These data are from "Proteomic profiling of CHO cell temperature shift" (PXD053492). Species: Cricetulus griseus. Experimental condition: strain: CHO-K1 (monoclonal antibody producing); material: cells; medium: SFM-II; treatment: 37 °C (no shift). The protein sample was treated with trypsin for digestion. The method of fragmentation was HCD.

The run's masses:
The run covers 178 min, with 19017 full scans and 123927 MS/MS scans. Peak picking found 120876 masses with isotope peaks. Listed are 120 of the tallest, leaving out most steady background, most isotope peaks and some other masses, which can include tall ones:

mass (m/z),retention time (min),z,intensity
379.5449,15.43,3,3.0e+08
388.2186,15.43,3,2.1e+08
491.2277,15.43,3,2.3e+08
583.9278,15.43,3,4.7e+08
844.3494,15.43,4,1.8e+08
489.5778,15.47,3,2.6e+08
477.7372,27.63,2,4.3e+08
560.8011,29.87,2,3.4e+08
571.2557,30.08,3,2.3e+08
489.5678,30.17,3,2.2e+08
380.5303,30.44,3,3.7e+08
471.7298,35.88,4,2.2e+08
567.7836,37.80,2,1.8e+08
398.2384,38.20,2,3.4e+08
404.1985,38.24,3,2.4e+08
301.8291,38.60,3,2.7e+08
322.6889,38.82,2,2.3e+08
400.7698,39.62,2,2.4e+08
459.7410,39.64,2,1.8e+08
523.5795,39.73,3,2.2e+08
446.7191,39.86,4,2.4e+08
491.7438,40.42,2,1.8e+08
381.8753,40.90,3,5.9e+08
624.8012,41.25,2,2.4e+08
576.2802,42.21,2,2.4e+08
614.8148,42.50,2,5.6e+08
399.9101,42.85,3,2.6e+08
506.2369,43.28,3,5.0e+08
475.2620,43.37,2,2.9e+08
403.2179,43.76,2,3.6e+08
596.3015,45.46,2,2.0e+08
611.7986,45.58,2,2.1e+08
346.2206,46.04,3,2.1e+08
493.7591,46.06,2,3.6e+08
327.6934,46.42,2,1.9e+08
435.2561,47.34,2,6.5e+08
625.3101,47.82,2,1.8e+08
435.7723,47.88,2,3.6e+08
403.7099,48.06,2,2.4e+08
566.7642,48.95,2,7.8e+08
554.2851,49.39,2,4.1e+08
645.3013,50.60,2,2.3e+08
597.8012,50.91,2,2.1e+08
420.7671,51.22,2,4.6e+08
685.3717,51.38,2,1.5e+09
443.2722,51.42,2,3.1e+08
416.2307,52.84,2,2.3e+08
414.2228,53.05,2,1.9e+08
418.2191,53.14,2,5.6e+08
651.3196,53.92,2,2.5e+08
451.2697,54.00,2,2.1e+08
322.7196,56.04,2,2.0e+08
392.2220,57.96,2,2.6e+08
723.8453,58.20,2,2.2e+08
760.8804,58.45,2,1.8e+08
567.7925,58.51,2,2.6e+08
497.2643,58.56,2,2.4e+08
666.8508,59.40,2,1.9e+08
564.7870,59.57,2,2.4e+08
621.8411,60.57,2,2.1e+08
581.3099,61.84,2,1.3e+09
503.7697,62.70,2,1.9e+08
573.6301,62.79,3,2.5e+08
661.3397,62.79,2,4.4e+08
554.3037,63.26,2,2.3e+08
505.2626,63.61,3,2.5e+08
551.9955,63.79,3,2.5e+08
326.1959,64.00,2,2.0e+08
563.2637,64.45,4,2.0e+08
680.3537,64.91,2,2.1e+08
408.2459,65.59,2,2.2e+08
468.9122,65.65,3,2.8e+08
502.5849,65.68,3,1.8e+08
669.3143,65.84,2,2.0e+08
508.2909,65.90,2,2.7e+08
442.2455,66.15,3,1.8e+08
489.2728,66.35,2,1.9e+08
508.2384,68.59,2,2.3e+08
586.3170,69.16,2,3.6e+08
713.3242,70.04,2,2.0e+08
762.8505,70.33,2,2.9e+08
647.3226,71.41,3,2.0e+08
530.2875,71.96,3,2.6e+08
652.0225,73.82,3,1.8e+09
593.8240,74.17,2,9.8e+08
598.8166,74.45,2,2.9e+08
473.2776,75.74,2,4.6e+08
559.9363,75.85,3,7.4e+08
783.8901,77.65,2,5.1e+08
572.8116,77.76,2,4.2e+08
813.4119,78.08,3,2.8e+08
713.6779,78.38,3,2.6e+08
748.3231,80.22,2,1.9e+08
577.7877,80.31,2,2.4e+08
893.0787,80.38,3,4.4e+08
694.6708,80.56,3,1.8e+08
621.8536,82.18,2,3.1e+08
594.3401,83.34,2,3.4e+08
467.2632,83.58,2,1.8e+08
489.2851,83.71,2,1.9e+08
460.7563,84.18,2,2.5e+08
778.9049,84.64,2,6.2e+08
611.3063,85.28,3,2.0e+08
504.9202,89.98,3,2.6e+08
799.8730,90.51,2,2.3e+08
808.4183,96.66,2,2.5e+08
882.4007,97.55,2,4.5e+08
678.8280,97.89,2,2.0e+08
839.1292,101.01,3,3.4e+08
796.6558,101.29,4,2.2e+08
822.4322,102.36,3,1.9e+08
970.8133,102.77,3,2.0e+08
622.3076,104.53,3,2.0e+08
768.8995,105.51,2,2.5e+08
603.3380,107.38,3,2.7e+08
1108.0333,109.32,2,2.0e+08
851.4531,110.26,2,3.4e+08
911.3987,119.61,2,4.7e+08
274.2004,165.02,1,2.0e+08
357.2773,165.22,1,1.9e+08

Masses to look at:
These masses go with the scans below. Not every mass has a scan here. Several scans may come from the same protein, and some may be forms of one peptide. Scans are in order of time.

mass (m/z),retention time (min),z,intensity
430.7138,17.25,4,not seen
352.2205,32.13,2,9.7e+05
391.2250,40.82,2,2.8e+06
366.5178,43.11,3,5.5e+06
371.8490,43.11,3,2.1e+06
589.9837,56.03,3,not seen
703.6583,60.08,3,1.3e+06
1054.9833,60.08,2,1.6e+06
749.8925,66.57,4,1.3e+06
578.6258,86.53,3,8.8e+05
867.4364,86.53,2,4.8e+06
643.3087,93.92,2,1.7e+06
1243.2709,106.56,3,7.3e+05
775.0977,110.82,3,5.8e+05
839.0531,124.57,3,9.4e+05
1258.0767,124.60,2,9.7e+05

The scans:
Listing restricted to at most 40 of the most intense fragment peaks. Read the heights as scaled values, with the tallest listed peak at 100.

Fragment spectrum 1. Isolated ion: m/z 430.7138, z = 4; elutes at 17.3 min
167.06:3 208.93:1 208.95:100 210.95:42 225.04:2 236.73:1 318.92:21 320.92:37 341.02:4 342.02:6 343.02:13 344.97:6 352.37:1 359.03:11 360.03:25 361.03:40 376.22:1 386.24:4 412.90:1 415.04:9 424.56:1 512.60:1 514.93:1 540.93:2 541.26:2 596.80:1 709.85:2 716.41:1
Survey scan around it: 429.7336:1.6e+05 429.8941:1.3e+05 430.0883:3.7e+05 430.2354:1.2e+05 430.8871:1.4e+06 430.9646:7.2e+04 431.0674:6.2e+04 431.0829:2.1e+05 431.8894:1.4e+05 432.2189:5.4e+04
ID: VSDDDKEKGEGALATGK (low)
Fragment annotation:
167.06 3 ?
208.93 1 ?
208.95 100 ?
210.95 42 ?
225.04 2 ?
236.73 1 ?
318.92 21 ?
320.92 37 ?
341.02 4 ?
342.02 6 ?
343.02 13 ?
344.97 6 ?
352.37 1 ?
359.03 11 ?
360.03 25 ?
361.03 40 ?
376.22 1 y4
386.24 4 ?
412.90 1 ?
415.04 9 ?
424.56 1 ?
512.60 1 ?
514.93 1 ?
540.93 2 y16^3
541.26 2 ?
596.80 1 ?
709.85 2 y14^2
716.41 1 ?

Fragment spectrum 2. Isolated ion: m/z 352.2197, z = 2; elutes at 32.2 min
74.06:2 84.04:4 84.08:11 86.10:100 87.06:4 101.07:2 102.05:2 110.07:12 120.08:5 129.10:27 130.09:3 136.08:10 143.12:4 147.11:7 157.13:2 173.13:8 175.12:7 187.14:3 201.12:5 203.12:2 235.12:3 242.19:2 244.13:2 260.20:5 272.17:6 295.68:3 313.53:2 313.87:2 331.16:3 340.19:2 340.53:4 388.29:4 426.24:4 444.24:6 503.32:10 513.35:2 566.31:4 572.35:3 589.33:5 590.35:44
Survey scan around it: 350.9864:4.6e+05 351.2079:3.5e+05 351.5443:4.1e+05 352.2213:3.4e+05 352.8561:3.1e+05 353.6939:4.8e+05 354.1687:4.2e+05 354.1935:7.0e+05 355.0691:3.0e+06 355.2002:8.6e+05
ID: LSTAALK (low)
Fragment annotation:
74.06 2 T immonium
84.04 4 ?
84.08 11 K-NH3 immonium
86.10 100 L/I immonium
87.06 4 ?
101.07 2 ?
102.05 2 ?
110.07 12 ?
120.08 5 ?
129.10 27 y1-H2O
130.09 3 y1-NH3
136.08 10 ?
143.12 4 ?
147.11 7 y1
157.13 2 ?
173.13 8 a2
175.12 7 ?
187.14 3 ?
201.12 5 b2
203.12 2 ?
235.12 3 ?
242.19 2 y2-H2O
244.13 2 internal-TAA
260.20 5 y2
272.17 6 ?
295.68 3 y6^2
313.53 2 ?
313.87 2 ?
331.16 3 internal-STAA
340.19 2 ?
340.53 4 ?
388.29 4 ?
426.24 4 b5-H2O
444.24 6 b5
503.32 10 y5
513.35 2 ?
566.31 4 ?
572.35 3 ?
589.33 5 ?
590.35 44 y6

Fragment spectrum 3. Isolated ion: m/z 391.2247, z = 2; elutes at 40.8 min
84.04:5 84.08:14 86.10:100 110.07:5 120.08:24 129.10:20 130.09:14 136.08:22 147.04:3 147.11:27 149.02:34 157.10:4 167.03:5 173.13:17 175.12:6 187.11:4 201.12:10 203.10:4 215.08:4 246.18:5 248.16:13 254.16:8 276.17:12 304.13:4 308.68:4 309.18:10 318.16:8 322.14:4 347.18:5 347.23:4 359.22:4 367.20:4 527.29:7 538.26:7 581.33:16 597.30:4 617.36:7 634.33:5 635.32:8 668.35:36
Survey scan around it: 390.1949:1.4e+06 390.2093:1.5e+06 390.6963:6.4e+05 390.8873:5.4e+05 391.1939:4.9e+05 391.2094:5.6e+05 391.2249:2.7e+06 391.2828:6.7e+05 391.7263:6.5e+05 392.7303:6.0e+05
ID: LSSFVTK (moderate)
Fragment annotation:
84.04 5 ?
84.08 14 K-NH3 immonium
86.10 100 L/I immonium
110.07 5 ?
120.08 24 F immonium
129.10 20 y1-H2O
130.09 14 y1-NH3
136.08 22 ?
147.04 3 ?
147.11 27 y1
149.02 34 ?
157.10 4 ?
167.03 5 ?
173.13 17 a2
175.12 6 ?
187.11 4 ?
201.12 10 b2
203.10 4 ?
215.08 4 ?
246.18 5 ?
248.16 13 y2
254.16 8 ?
276.17 12 ?
304.13 4 internal-SSF-H2O
308.68 4 ?
309.18 10 ?
318.16 8 ?
322.14 4 internal-SSF
347.18 5 ?
347.23 4 y3
359.22 4 ?
367.20 4 ?
527.29 7 ?
538.26 7 ?
581.33 16 y5
597.30 4 ?
617.36 7 ?
634.33 5 ?
635.32 8 ?
668.35 36 y6

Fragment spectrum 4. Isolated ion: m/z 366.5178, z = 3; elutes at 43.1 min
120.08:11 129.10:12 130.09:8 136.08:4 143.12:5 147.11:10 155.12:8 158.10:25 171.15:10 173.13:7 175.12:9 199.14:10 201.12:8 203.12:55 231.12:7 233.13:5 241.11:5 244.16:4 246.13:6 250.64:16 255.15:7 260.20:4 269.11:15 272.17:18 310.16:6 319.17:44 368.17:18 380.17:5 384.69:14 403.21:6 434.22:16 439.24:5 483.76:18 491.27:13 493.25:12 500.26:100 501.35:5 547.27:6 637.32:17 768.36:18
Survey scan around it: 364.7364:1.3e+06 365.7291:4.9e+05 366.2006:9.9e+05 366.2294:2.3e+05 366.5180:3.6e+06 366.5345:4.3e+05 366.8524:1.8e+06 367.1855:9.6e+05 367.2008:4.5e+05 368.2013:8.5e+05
ID: MVVMHPMPR (very high)
Fragment annotation:
120.08 11 ?
129.10 12 ?
130.09 8 ?
136.08 4 ?
143.12 5 ?
147.11 10 ?
155.12 8 ?
158.10 25 ?
171.15 10 internal-VV-CO
173.13 7 ?
175.12 9 y1
199.14 10 internal-VV
201.12 8 ?
203.12 55 a2
231.12 7 b2
233.13 5 ?
241.11 5 internal-MH-CO
244.16 4 ?
246.13 6 ?
250.64 16 y4^2
255.15 7 y2-NH3
260.20 4 ?
269.11 15 internal-MH
272.17 18 y2
310.16 6 ?
319.17 44 y5^2
368.17 18 internal-VMH
380.17 5 ?
384.69 14 y6^2
403.21 6 y3
434.22 16 y7^2
439.24 5 ?
483.76 18 y8^2
491.27 13 ?
493.25 12 ?
500.26 100 y4
501.35 5 ?
547.27 6 ?
637.32 17 y5
768.36 18 y6

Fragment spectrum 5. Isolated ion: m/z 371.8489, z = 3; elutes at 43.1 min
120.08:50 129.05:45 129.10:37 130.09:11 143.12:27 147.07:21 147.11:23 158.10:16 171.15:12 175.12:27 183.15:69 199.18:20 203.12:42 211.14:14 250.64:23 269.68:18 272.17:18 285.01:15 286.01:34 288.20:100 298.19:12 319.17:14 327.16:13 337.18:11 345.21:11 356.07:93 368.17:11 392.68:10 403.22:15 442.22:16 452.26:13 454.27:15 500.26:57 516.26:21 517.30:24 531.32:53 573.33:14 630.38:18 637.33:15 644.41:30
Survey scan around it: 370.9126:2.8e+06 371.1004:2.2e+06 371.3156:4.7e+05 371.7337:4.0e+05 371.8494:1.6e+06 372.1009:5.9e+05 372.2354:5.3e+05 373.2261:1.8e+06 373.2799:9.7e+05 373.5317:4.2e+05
Compared with scan 4, the neutral mass is about 15.99 Da heavier. Shared peaks include scan 4's y1, y2, y4, y4^2, y5 and y5^2. Shifted by that mass, divided by the ion's charge: that scan's y6^2 to 392.68, y7^2 to 442.22.
ID: MVVM[Oxidation]HPMPR (very high)
Fragment annotation:
120.08 50 ?
129.05 45 ?
129.10 37 ?
130.09 11 ?
143.12 27 ?
147.07 21 ?
147.11 23 ?
158.10 16 ?
171.15 12 ?
175.12 27 y1
183.15 69 ?
199.18 20 ?
203.12 42 a2
211.14 14 ?
250.64 23 y4^2
269.68 18 ?
272.17 18 y2
285.01 15 ?
286.01 34 ?
288.20 100 ?
298.19 12 ?
319.17 14 y5^2
327.16 13 ?
337.18 11 ?
345.21 11 ?
356.07 93 ?
368.17 11 ?
392.68 10 y6^2
403.22 15 ?
442.22 16 y7^2
452.26 13 ?
454.27 15 ?
500.26 57 y4
516.26 21 ?
517.30 24 ?
531.32 53 ?
573.33 14 ?
630.38 18 ?
637.33 15 y5
644.41 30 ?

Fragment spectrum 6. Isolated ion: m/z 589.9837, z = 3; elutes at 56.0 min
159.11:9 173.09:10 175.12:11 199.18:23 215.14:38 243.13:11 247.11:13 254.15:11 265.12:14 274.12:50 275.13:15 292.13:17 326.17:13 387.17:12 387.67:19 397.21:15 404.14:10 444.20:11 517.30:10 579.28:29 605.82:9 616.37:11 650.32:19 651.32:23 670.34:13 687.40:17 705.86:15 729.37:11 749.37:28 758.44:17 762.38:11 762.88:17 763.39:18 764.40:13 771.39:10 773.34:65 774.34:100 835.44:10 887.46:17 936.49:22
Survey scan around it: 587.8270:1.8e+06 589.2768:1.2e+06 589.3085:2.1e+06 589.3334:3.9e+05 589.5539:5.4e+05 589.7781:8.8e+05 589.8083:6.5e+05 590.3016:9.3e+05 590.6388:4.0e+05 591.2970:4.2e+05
ID: ILQINKDDVTALHC[Carbamidomethyl]K (low)
Fragment annotation:
159.11 9 ?
173.09 10 ?
175.12 11 ?
199.18 23 a2
215.14 38 ?
243.13 11 ?
247.11 13 ?
254.15 11 ?
265.12 14 ?
274.12 50 ?
275.13 15 ?
292.13 17 ?
326.17 13 ?
387.17 12 ?
387.67 19 ?
397.21 15 ?
404.14 10 ?
444.20 11 y3
517.30 10 ?
579.28 29 ?
605.82 9 ?
616.37 11 ?
650.32 19 ?
651.32 23 ?
670.34 13 ?
687.40 17 ?
705.86 15 ?
729.37 11 y6
749.37 28 ?
758.44 17 ?
762.38 11 y13-H2O^2
762.88 17 y13-NH3^2
763.39 18 ?
764.40 13 ?
771.39 10 y13^2
773.34 65 ?
774.34 100 ?
835.44 10 ?
887.46 17 ?
936.49 22 ?

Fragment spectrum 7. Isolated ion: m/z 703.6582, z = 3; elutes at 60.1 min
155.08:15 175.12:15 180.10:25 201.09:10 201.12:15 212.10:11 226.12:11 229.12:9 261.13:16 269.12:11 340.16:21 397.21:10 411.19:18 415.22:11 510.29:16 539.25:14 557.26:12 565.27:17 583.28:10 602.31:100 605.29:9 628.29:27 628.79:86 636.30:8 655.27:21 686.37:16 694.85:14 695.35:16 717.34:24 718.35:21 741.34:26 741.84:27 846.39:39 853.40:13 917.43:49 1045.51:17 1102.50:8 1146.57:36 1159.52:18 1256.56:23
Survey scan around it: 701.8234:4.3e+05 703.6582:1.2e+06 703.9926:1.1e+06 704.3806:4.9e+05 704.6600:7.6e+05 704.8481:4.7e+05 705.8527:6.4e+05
ID: EVEAAGAPGAPGGGAAEDPAQMR (high)
Fragment annotation:
155.08 15 internal-PG
175.12 15 y1
180.10 25 ?
201.09 10 internal-EA
201.12 15 a2
212.10 11 internal-PGG
226.12 11 internal-GAP
229.12 9 b2
261.13 16 ?
269.12 11 internal-PGGG
340.16 21 ?
397.21 10 ?
411.19 18 b4-H2O
415.22 11 ?
510.29 16 ?
539.25 14 b6-H2O
557.26 12 b6
565.27 17 ?
583.28 10 ?
602.31 100 y5
605.29 9 ?
628.29 27 b7
628.79 86 y13^2
636.30 8 ?
655.27 21 ?
686.37 16 ?
694.85 14 ?
695.35 16 ?
717.34 24 y6
718.35 21 ?
741.34 26 y16^2
741.84 27 y16^2 M+1
846.39 39 ?
853.40 13 b10
917.43 49 ?
1045.51 17 ?
1102.50 8 y11
1146.57 36 ?
1159.52 18 y12
1256.56 23 y13

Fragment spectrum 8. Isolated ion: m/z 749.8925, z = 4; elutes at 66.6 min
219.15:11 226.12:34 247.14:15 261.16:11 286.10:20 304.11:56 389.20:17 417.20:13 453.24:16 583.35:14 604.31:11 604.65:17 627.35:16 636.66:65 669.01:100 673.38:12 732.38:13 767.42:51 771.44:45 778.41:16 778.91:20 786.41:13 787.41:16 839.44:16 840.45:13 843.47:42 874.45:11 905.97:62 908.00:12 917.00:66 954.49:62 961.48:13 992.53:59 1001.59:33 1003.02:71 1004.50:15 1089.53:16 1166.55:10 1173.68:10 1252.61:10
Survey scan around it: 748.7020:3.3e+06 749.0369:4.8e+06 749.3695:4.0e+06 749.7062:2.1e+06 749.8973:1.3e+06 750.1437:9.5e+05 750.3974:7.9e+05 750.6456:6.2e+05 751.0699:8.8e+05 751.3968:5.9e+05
ID: KWPQGAVPQPPPSAPATTEVTTTPERPR (low)
Fragment annotation:
219.15 11 ?
226.12 34 internal-PQ
247.14 15 ?
261.16 11 ?
286.10 20 ?
304.11 56 ?
389.20 17 ?
417.20 13 ?
453.24 16 internal-PQGAV
583.35 14 ?
604.31 11 y17^3
604.65 17 y17^3 M+1
627.35 16 ?
636.66 65 y18^3
669.01 100 y19^3
673.38 12 ?
732.38 13 ?
767.42 51 b7
771.44 45 ?
778.41 16 y14^2
778.91 20 y14^2 M+1
786.41 13 ?
787.41 16 ?
839.44 16 y7-NH3
840.45 13 ?
843.47 42 ?
874.45 11 ?
905.97 62 y17^2
908.00 12 ?
917.00 66 ?
954.49 62 y18^2
961.48 13 ?
992.53 59 b9
1001.59 33 ?
1003.02 71 y19^2
1004.50 15 ?
1089.53 16 ?
1166.55 10 ?
1173.68 10 ?
1252.61 10 ?

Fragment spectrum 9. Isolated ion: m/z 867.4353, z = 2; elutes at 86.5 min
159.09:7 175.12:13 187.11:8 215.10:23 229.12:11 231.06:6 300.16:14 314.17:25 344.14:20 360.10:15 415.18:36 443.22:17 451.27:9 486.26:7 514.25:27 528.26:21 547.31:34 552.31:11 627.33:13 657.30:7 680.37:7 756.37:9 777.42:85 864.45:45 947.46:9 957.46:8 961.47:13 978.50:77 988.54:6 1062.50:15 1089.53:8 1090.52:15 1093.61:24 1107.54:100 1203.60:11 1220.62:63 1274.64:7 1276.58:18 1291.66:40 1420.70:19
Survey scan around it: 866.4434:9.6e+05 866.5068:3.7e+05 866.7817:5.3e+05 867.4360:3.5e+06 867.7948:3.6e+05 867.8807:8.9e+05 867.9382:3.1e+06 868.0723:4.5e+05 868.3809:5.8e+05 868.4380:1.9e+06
ID: VDVEALENSPGATYIR (very high)
Fragment annotation:
159.09 7 ?
175.12 13 y1
187.11 8 a2
215.10 23 b2
229.12 11 internal-VE
231.06 6 ?
300.16 14 internal-VEA
314.17 25 b3
344.14 20 internal-DVE
360.10 15 ?
415.18 36 internal-DVEA
443.22 17 b4
451.27 9 y3
486.26 7 a5
514.25 27 b5
528.26 21 ?
547.31 34 ?
552.31 11 y4
627.33 13 b6
657.30 7 ?
680.37 7 y6
756.37 9 b7
777.42 85 y7
864.45 45 y8
947.46 9 ?
957.46 8 b9
961.47 13 y9-NH3
978.50 77 y9
988.54 6 ?
1062.50 15 ?
1089.53 8 y10-H2O
1090.52 15 y10-NH3
1093.61 24 ?
1107.54 100 y10
1203.60 11 y11-NH3
1220.62 63 y11
1274.64 7 y12-NH3
1276.58 18 ?
1291.66 40 y12
1420.70 19 y13

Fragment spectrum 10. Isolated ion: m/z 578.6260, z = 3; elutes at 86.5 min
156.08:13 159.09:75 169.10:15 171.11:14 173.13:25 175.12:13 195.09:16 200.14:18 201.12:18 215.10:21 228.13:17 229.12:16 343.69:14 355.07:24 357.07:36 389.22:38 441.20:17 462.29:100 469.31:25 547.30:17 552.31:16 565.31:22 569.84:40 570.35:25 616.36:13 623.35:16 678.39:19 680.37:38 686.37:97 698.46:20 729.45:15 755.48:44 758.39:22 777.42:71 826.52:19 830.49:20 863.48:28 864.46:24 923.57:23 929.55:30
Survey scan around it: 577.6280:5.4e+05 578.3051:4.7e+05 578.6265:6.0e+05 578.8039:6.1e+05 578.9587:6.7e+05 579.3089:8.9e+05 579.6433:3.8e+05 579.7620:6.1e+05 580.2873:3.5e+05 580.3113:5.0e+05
The same neutral mass as scan 9, at another charge and at about the same time. Recurring here: scan 9's b2, y1, y4, y6, y7 and y8.
ID: VDVEALENSPGATYIR (high)
Fragment annotation:
156.08 13 ?
159.09 75 ?
169.10 15 ?
171.11 14 ?
173.13 25 ?
175.12 13 y1
195.09 16 ?
200.14 18 ?
201.12 18 ?
215.10 21 b2
228.13 17 ?
229.12 16 ?
343.69 14 ?
355.07 24 ?
357.07 36 ?
389.22 38 y7^2
441.20 17 ?
462.29 100 ?
469.31 25 ?
547.30 17 ?
552.31 16 y4
565.31 22 ?
569.84 40 ?
570.35 25 ?
616.36 13 ?
623.35 16 y5
678.39 19 ?
680.37 38 y6
686.37 97 ?
698.46 20 ?
729.45 15 ?
755.48 44 ?
758.39 22 ?
777.42 71 y7
826.52 19 ?
830.49 20 ?
863.48 28 ?
864.46 24 y8
923.57 23 ?
929.55 30 ?
Looks chimeric with: FSPAGPILSIR, 2+, precursor 579.33. Ions: y6 698.46, y7 755.48, y8 826.52, y9 923.57

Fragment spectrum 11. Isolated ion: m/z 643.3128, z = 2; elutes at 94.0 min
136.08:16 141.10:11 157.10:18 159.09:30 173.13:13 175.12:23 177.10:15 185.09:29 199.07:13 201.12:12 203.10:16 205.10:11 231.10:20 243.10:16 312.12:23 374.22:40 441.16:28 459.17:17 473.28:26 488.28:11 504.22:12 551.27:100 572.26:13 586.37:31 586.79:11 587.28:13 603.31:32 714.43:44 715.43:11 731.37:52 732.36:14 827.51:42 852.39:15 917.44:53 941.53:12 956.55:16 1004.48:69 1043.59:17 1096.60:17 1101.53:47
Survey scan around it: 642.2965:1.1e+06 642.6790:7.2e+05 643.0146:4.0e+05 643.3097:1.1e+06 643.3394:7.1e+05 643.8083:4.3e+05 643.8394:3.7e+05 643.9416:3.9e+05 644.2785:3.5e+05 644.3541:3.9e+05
ID: [Acetyl]-AAPSWQDELAR (very high)
Fragment annotation:
136.08 16 ?
141.10 11 ?
157.10 18 a2
159.09 30 W immonium
173.13 13 ?
175.12 23 y1
177.10 15 ?
185.09 29 b2
199.07 13 ?
201.12 12 ?
203.10 16 ?
205.10 11 ?
231.10 20 ?
243.10 16 ?
312.12 23 ?
374.22 40 ?
441.16 28 ?
459.17 17 ?
473.28 26 ?
488.28 11 y4
504.22 12 ?
551.27 100 y9^2
572.26 13 ?
586.37 31 ?
586.79 11 y10^2
587.28 13 ?
603.31 32 y5
714.43 44 ?
715.43 11 ?
731.37 52 y6
732.36 14 ?
827.51 42 ?
852.39 15 ?
917.44 53 y7
941.53 12 ?
956.55 16 ?
1004.48 69 y8
1043.59 17 ?
1096.60 17 ?
1101.53 47 y9

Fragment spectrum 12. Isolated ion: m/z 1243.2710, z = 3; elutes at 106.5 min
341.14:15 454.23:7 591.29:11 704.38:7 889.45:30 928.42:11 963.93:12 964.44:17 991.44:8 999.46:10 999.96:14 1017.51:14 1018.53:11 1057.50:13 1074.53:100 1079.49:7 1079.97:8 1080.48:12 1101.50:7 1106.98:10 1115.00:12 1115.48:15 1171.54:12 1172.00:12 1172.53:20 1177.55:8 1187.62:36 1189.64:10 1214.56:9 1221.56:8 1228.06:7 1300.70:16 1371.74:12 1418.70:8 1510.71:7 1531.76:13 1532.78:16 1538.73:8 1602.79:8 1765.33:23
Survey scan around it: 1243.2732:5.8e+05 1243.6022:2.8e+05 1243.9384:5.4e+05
ID: VVPENLGLQEGTHELC[Carbamidomethyl]YN[Deamidated]AAC[Carbamidomethyl]ALIGQGQLNQAMK (low) or VVPENLGLQ[Deamidated]EGTHELC[Carbamidomethyl]YNAAC[Carbamidomethyl]ALIGQGQLNQAMK (very low) or VVPEN[Deamidated]LGLQEGTHELC[Carbamidomethyl]YNAAC[Carbamidomethyl]ALIGQGQLNQAMK (very low) or VVPENLGLQEGTHELC[Carbamidomethyl]YNAAC[Carbamidomethyl]ALIGQGQLNQAMK picked at isotope +1 (very low)
Fragment annotation, taking the likeliest candidate:
341.14 15 internal-PEN
454.23 7 internal-PENL
591.29 11 y5
704.38 7 y6
889.45 30 y8
928.42 11 ?
963.93 12 ?
964.44 17 ?
991.44 8 ?
999.46 10 ?
999.96 14 ?
1017.51 14 y9
1018.53 11 ?
1057.50 13 y10-NH3
1074.53 100 y10
1079.49 7 ?
1079.97 8 ?
1080.48 12 ?
1101.50 7 ?
1106.98 10 ?
1115.00 12 ?
1115.48 15 ?
1171.54 12 ?
1172.00 12 ?
1172.53 20 ?
1177.55 8 y21^2
1187.62 36 y11
1189.64 10 ?
1214.56 9 b22^2
1221.56 8 ?
1228.06 7 ?
1300.70 16 y12
1371.74 12 y13
1418.70 8 ?
1510.71 7 ?
1531.76 13 y14
1532.78 16 ?
1538.73 8 y28^2
1602.79 8 y15
1765.33 23 y32^2

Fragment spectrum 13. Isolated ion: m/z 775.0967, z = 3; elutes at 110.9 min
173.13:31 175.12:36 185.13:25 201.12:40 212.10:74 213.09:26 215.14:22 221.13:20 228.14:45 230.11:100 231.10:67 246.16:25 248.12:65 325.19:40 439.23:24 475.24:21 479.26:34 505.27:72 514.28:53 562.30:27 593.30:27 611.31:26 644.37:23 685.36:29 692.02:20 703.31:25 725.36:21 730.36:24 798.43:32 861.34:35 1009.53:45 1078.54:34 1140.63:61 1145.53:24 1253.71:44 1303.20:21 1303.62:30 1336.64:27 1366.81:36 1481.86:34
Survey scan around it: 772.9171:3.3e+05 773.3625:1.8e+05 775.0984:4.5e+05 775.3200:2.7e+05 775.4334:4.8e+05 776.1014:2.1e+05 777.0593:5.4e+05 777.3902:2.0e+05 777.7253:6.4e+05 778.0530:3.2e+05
ID: ALKEENIQTLLINPNIATVQT (high)
Fragment annotation:
173.13 31 internal-TV-CO
175.12 36 ?
185.13 25 b2
201.12 40 internal-TV
212.10 74 internal-NP
213.09 26 ?
215.14 22 internal-TL
221.13 20 ?
228.14 45 internal-NI
230.11 100 y2-H2O
231.10 67 y2-NH3
246.16 25 ?
248.12 65 y2
325.19 40 internal-INP
439.23 24 internal-INPN
475.24 21 ?
479.26 34 ?
505.27 72 b9-H2O^2
514.28 53 b9^2
562.30 27 b10-NH3^2
593.30 27 ?
611.31 26 ?
644.37 23 ?
685.36 29 b6
692.02 20 ?
703.31 25 ?
725.36 21 ?
730.36 24 ?
798.43 32 b7
861.34 35 ?
1009.53 45 b9-H2O
1078.54 34 ?
1140.63 61 b10
1145.53 24 ?
1253.71 44 b11
1303.20 21 ?
1303.62 30 ?
1336.64 27 ?
1366.81 36 b12
1481.86 34 ?

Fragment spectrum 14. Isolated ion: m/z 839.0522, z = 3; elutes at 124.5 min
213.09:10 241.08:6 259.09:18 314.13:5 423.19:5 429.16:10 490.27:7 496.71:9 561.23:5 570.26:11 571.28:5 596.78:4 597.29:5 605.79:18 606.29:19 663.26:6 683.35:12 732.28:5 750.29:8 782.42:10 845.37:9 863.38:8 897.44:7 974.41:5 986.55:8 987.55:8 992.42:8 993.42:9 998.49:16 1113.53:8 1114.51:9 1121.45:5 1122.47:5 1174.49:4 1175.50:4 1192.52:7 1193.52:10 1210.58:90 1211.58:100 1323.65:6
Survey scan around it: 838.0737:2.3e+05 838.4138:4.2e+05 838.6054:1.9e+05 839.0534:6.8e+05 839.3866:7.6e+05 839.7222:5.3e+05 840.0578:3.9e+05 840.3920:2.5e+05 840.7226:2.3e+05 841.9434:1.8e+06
ID: QEEFESIEEALPDTDVLYMTR (very high)
Fragment annotation:
213.09 10 internal-PD
241.08 6 b2-NH3
259.09 18 internal-EE
314.13 5 internal-PDT
423.19 5 ?
429.16 10 internal-PDTD
490.27 7 ?
496.71 9 ?
561.23 5 ?
570.26 11 y4
571.28 5 ?
596.78 4 y10-H2O^2
597.29 5 y10-NH3^2
605.79 18 y10^2
606.29 19 y10^2 M+1
663.26 6 b5
683.35 12 y5
732.28 5 b6-H2O
750.29 8 b6
782.42 10 y6
845.37 9 b7-H2O
863.38 8 b7
897.44 7 y7
974.41 5 b8-H2O
986.55 8 ?
987.55 8 ?
992.42 8 b8
993.42 9 b8 M+1
998.49 16 y8
1113.53 8 y9
1114.51 9 ?
1121.45 5 b9
1122.47 5 ?
1174.49 4 b10-H2O
1175.50 4 b10-H2O M+1
1192.52 7 b10
1193.52 10 b10 M+1
1210.58 90 y10
1211.58 100 y10 M+1
1323.65 6 y11

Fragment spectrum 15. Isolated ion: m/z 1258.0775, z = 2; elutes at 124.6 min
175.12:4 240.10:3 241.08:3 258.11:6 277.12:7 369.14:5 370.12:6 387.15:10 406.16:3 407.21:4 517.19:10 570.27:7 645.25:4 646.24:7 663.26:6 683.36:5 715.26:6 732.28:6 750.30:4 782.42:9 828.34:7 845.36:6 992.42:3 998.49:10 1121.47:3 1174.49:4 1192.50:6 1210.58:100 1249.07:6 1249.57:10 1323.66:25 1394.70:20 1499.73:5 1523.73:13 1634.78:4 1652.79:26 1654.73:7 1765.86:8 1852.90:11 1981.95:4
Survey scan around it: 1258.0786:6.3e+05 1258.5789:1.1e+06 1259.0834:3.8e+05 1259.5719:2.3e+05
The same neutral mass as scan 14, in a different charge state and at about the same time. The peaks in common include scan 14's b9, b10, y4, y5, y6, y8, y10 and y11.
ID: QEEFESIEEALPDTDVLYMTR (very high)
Fragment annotation:
175.12 4 y1
240.10 3 b2-H2O
241.08 3 b2-NH3
258.11 6 b2
277.12 7 internal-EF
369.14 5 b3-H2O
370.12 6 b3-NH3
387.15 10 b3
406.16 3 internal-EEF
407.21 4 y3
517.19 10 b4-NH3
570.27 7 y4
645.25 4 b5-H2O
646.24 7 b5-NH3
663.26 6 b5
683.36 5 y5
715.26 6 ?
732.28 6 b6-H2O
750.30 4 b6
782.42 9 y6
828.34 7 ?
845.36 6 b7-H2O
992.42 3 b8
998.49 10 y8
1121.47 3 b9
1174.49 4 b10-H2O
1192.50 6 b10
1210.58 100 y10
1249.07 6 precursor-H2O^2
1249.57 10 precursor-NH3^2
1323.66 25 y11
1394.70 20 y12
1499.73 5 ?
1523.73 13 y13
1634.78 4 y14-H2O
1652.79 26 y14
1654.73 7 ?
1765.86 8 y15
1852.90 11 y16
1981.95 4 y17

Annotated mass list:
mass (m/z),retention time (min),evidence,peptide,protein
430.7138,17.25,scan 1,VSDDDKEKGEGALATGK (uncertain),"Mtdh, if the peptide is right"
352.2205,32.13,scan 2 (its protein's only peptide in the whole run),LSTAALK (only a guess),"Interferon-induced very large GTPase 1 (G3IH27), if the peptide is right (rests on one peptide)"
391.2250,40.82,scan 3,LSSFVTK (uncertain),"Multifunctional protein CAD (G3GXT2), if the peptide is right"
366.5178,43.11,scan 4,MVVMHPMPR,Multifunctional protein CAD (G3GXT2)
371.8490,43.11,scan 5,MVVM[Oxidation]HPMPR,Multifunctional protein CAD (G3GXT2)
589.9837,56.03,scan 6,ILQINKDDVTALHC[Carbamidomethyl]K (uncertain),"Srp72, if the peptide is right"
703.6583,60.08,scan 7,EVEAAGAPGAPGGGAAEDPAQMR,Mtdh
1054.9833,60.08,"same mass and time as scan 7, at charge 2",EVEAAGAPGAPGGGAAEDPAQMR,Mtdh
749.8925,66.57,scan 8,KWPQGAVPQPPPSAPATTEVTTTPERPR (uncertain),"Multifunctional protein CAD (G3GXT2), if the peptide is right"
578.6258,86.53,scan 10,VDVEALENSPGATYIR,Srp72
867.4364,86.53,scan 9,VDVEALENSPGATYIR,Srp72
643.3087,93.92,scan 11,[Acetyl]-AAPSWQDELAR,Mtdh
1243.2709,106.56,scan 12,VVPENLGLQEGTHELC[Carbamidomethyl]YN[Deamidated]AAC[Carbamidomethyl]ALIGQGQLNQAMK (only a guess),"Srp72, if the peptide is right"
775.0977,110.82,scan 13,ALKEENIQTLLINPNIATVQT,Multifunctional protein CAD (G3GXT2)
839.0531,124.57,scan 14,QEEFESIEEALPDTDVLYMTR,Multifunctional protein CAD (G3GXT2)
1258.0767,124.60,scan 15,QEEFESIEEALPDTDVLYMTR,Multifunctional protein CAD (G3GXT2)

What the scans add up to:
- Scans 4, 5, 13, 14 and 15: 3 peptides of Multifunctional protein CAD (I79_002575, G3GXT2). These scans cover residues 422-442, 2126-2146 and 2179-2187 of its 2225 residues. Scans 3 and 8 may belong here too.
- Scans 7 and 11: 2 peptides of Metadherin (Mtdh, A0A8C2QFL3). These scans cover residues 2-12 and 90-112 of its 587 residues. Scan 1 may belong here too.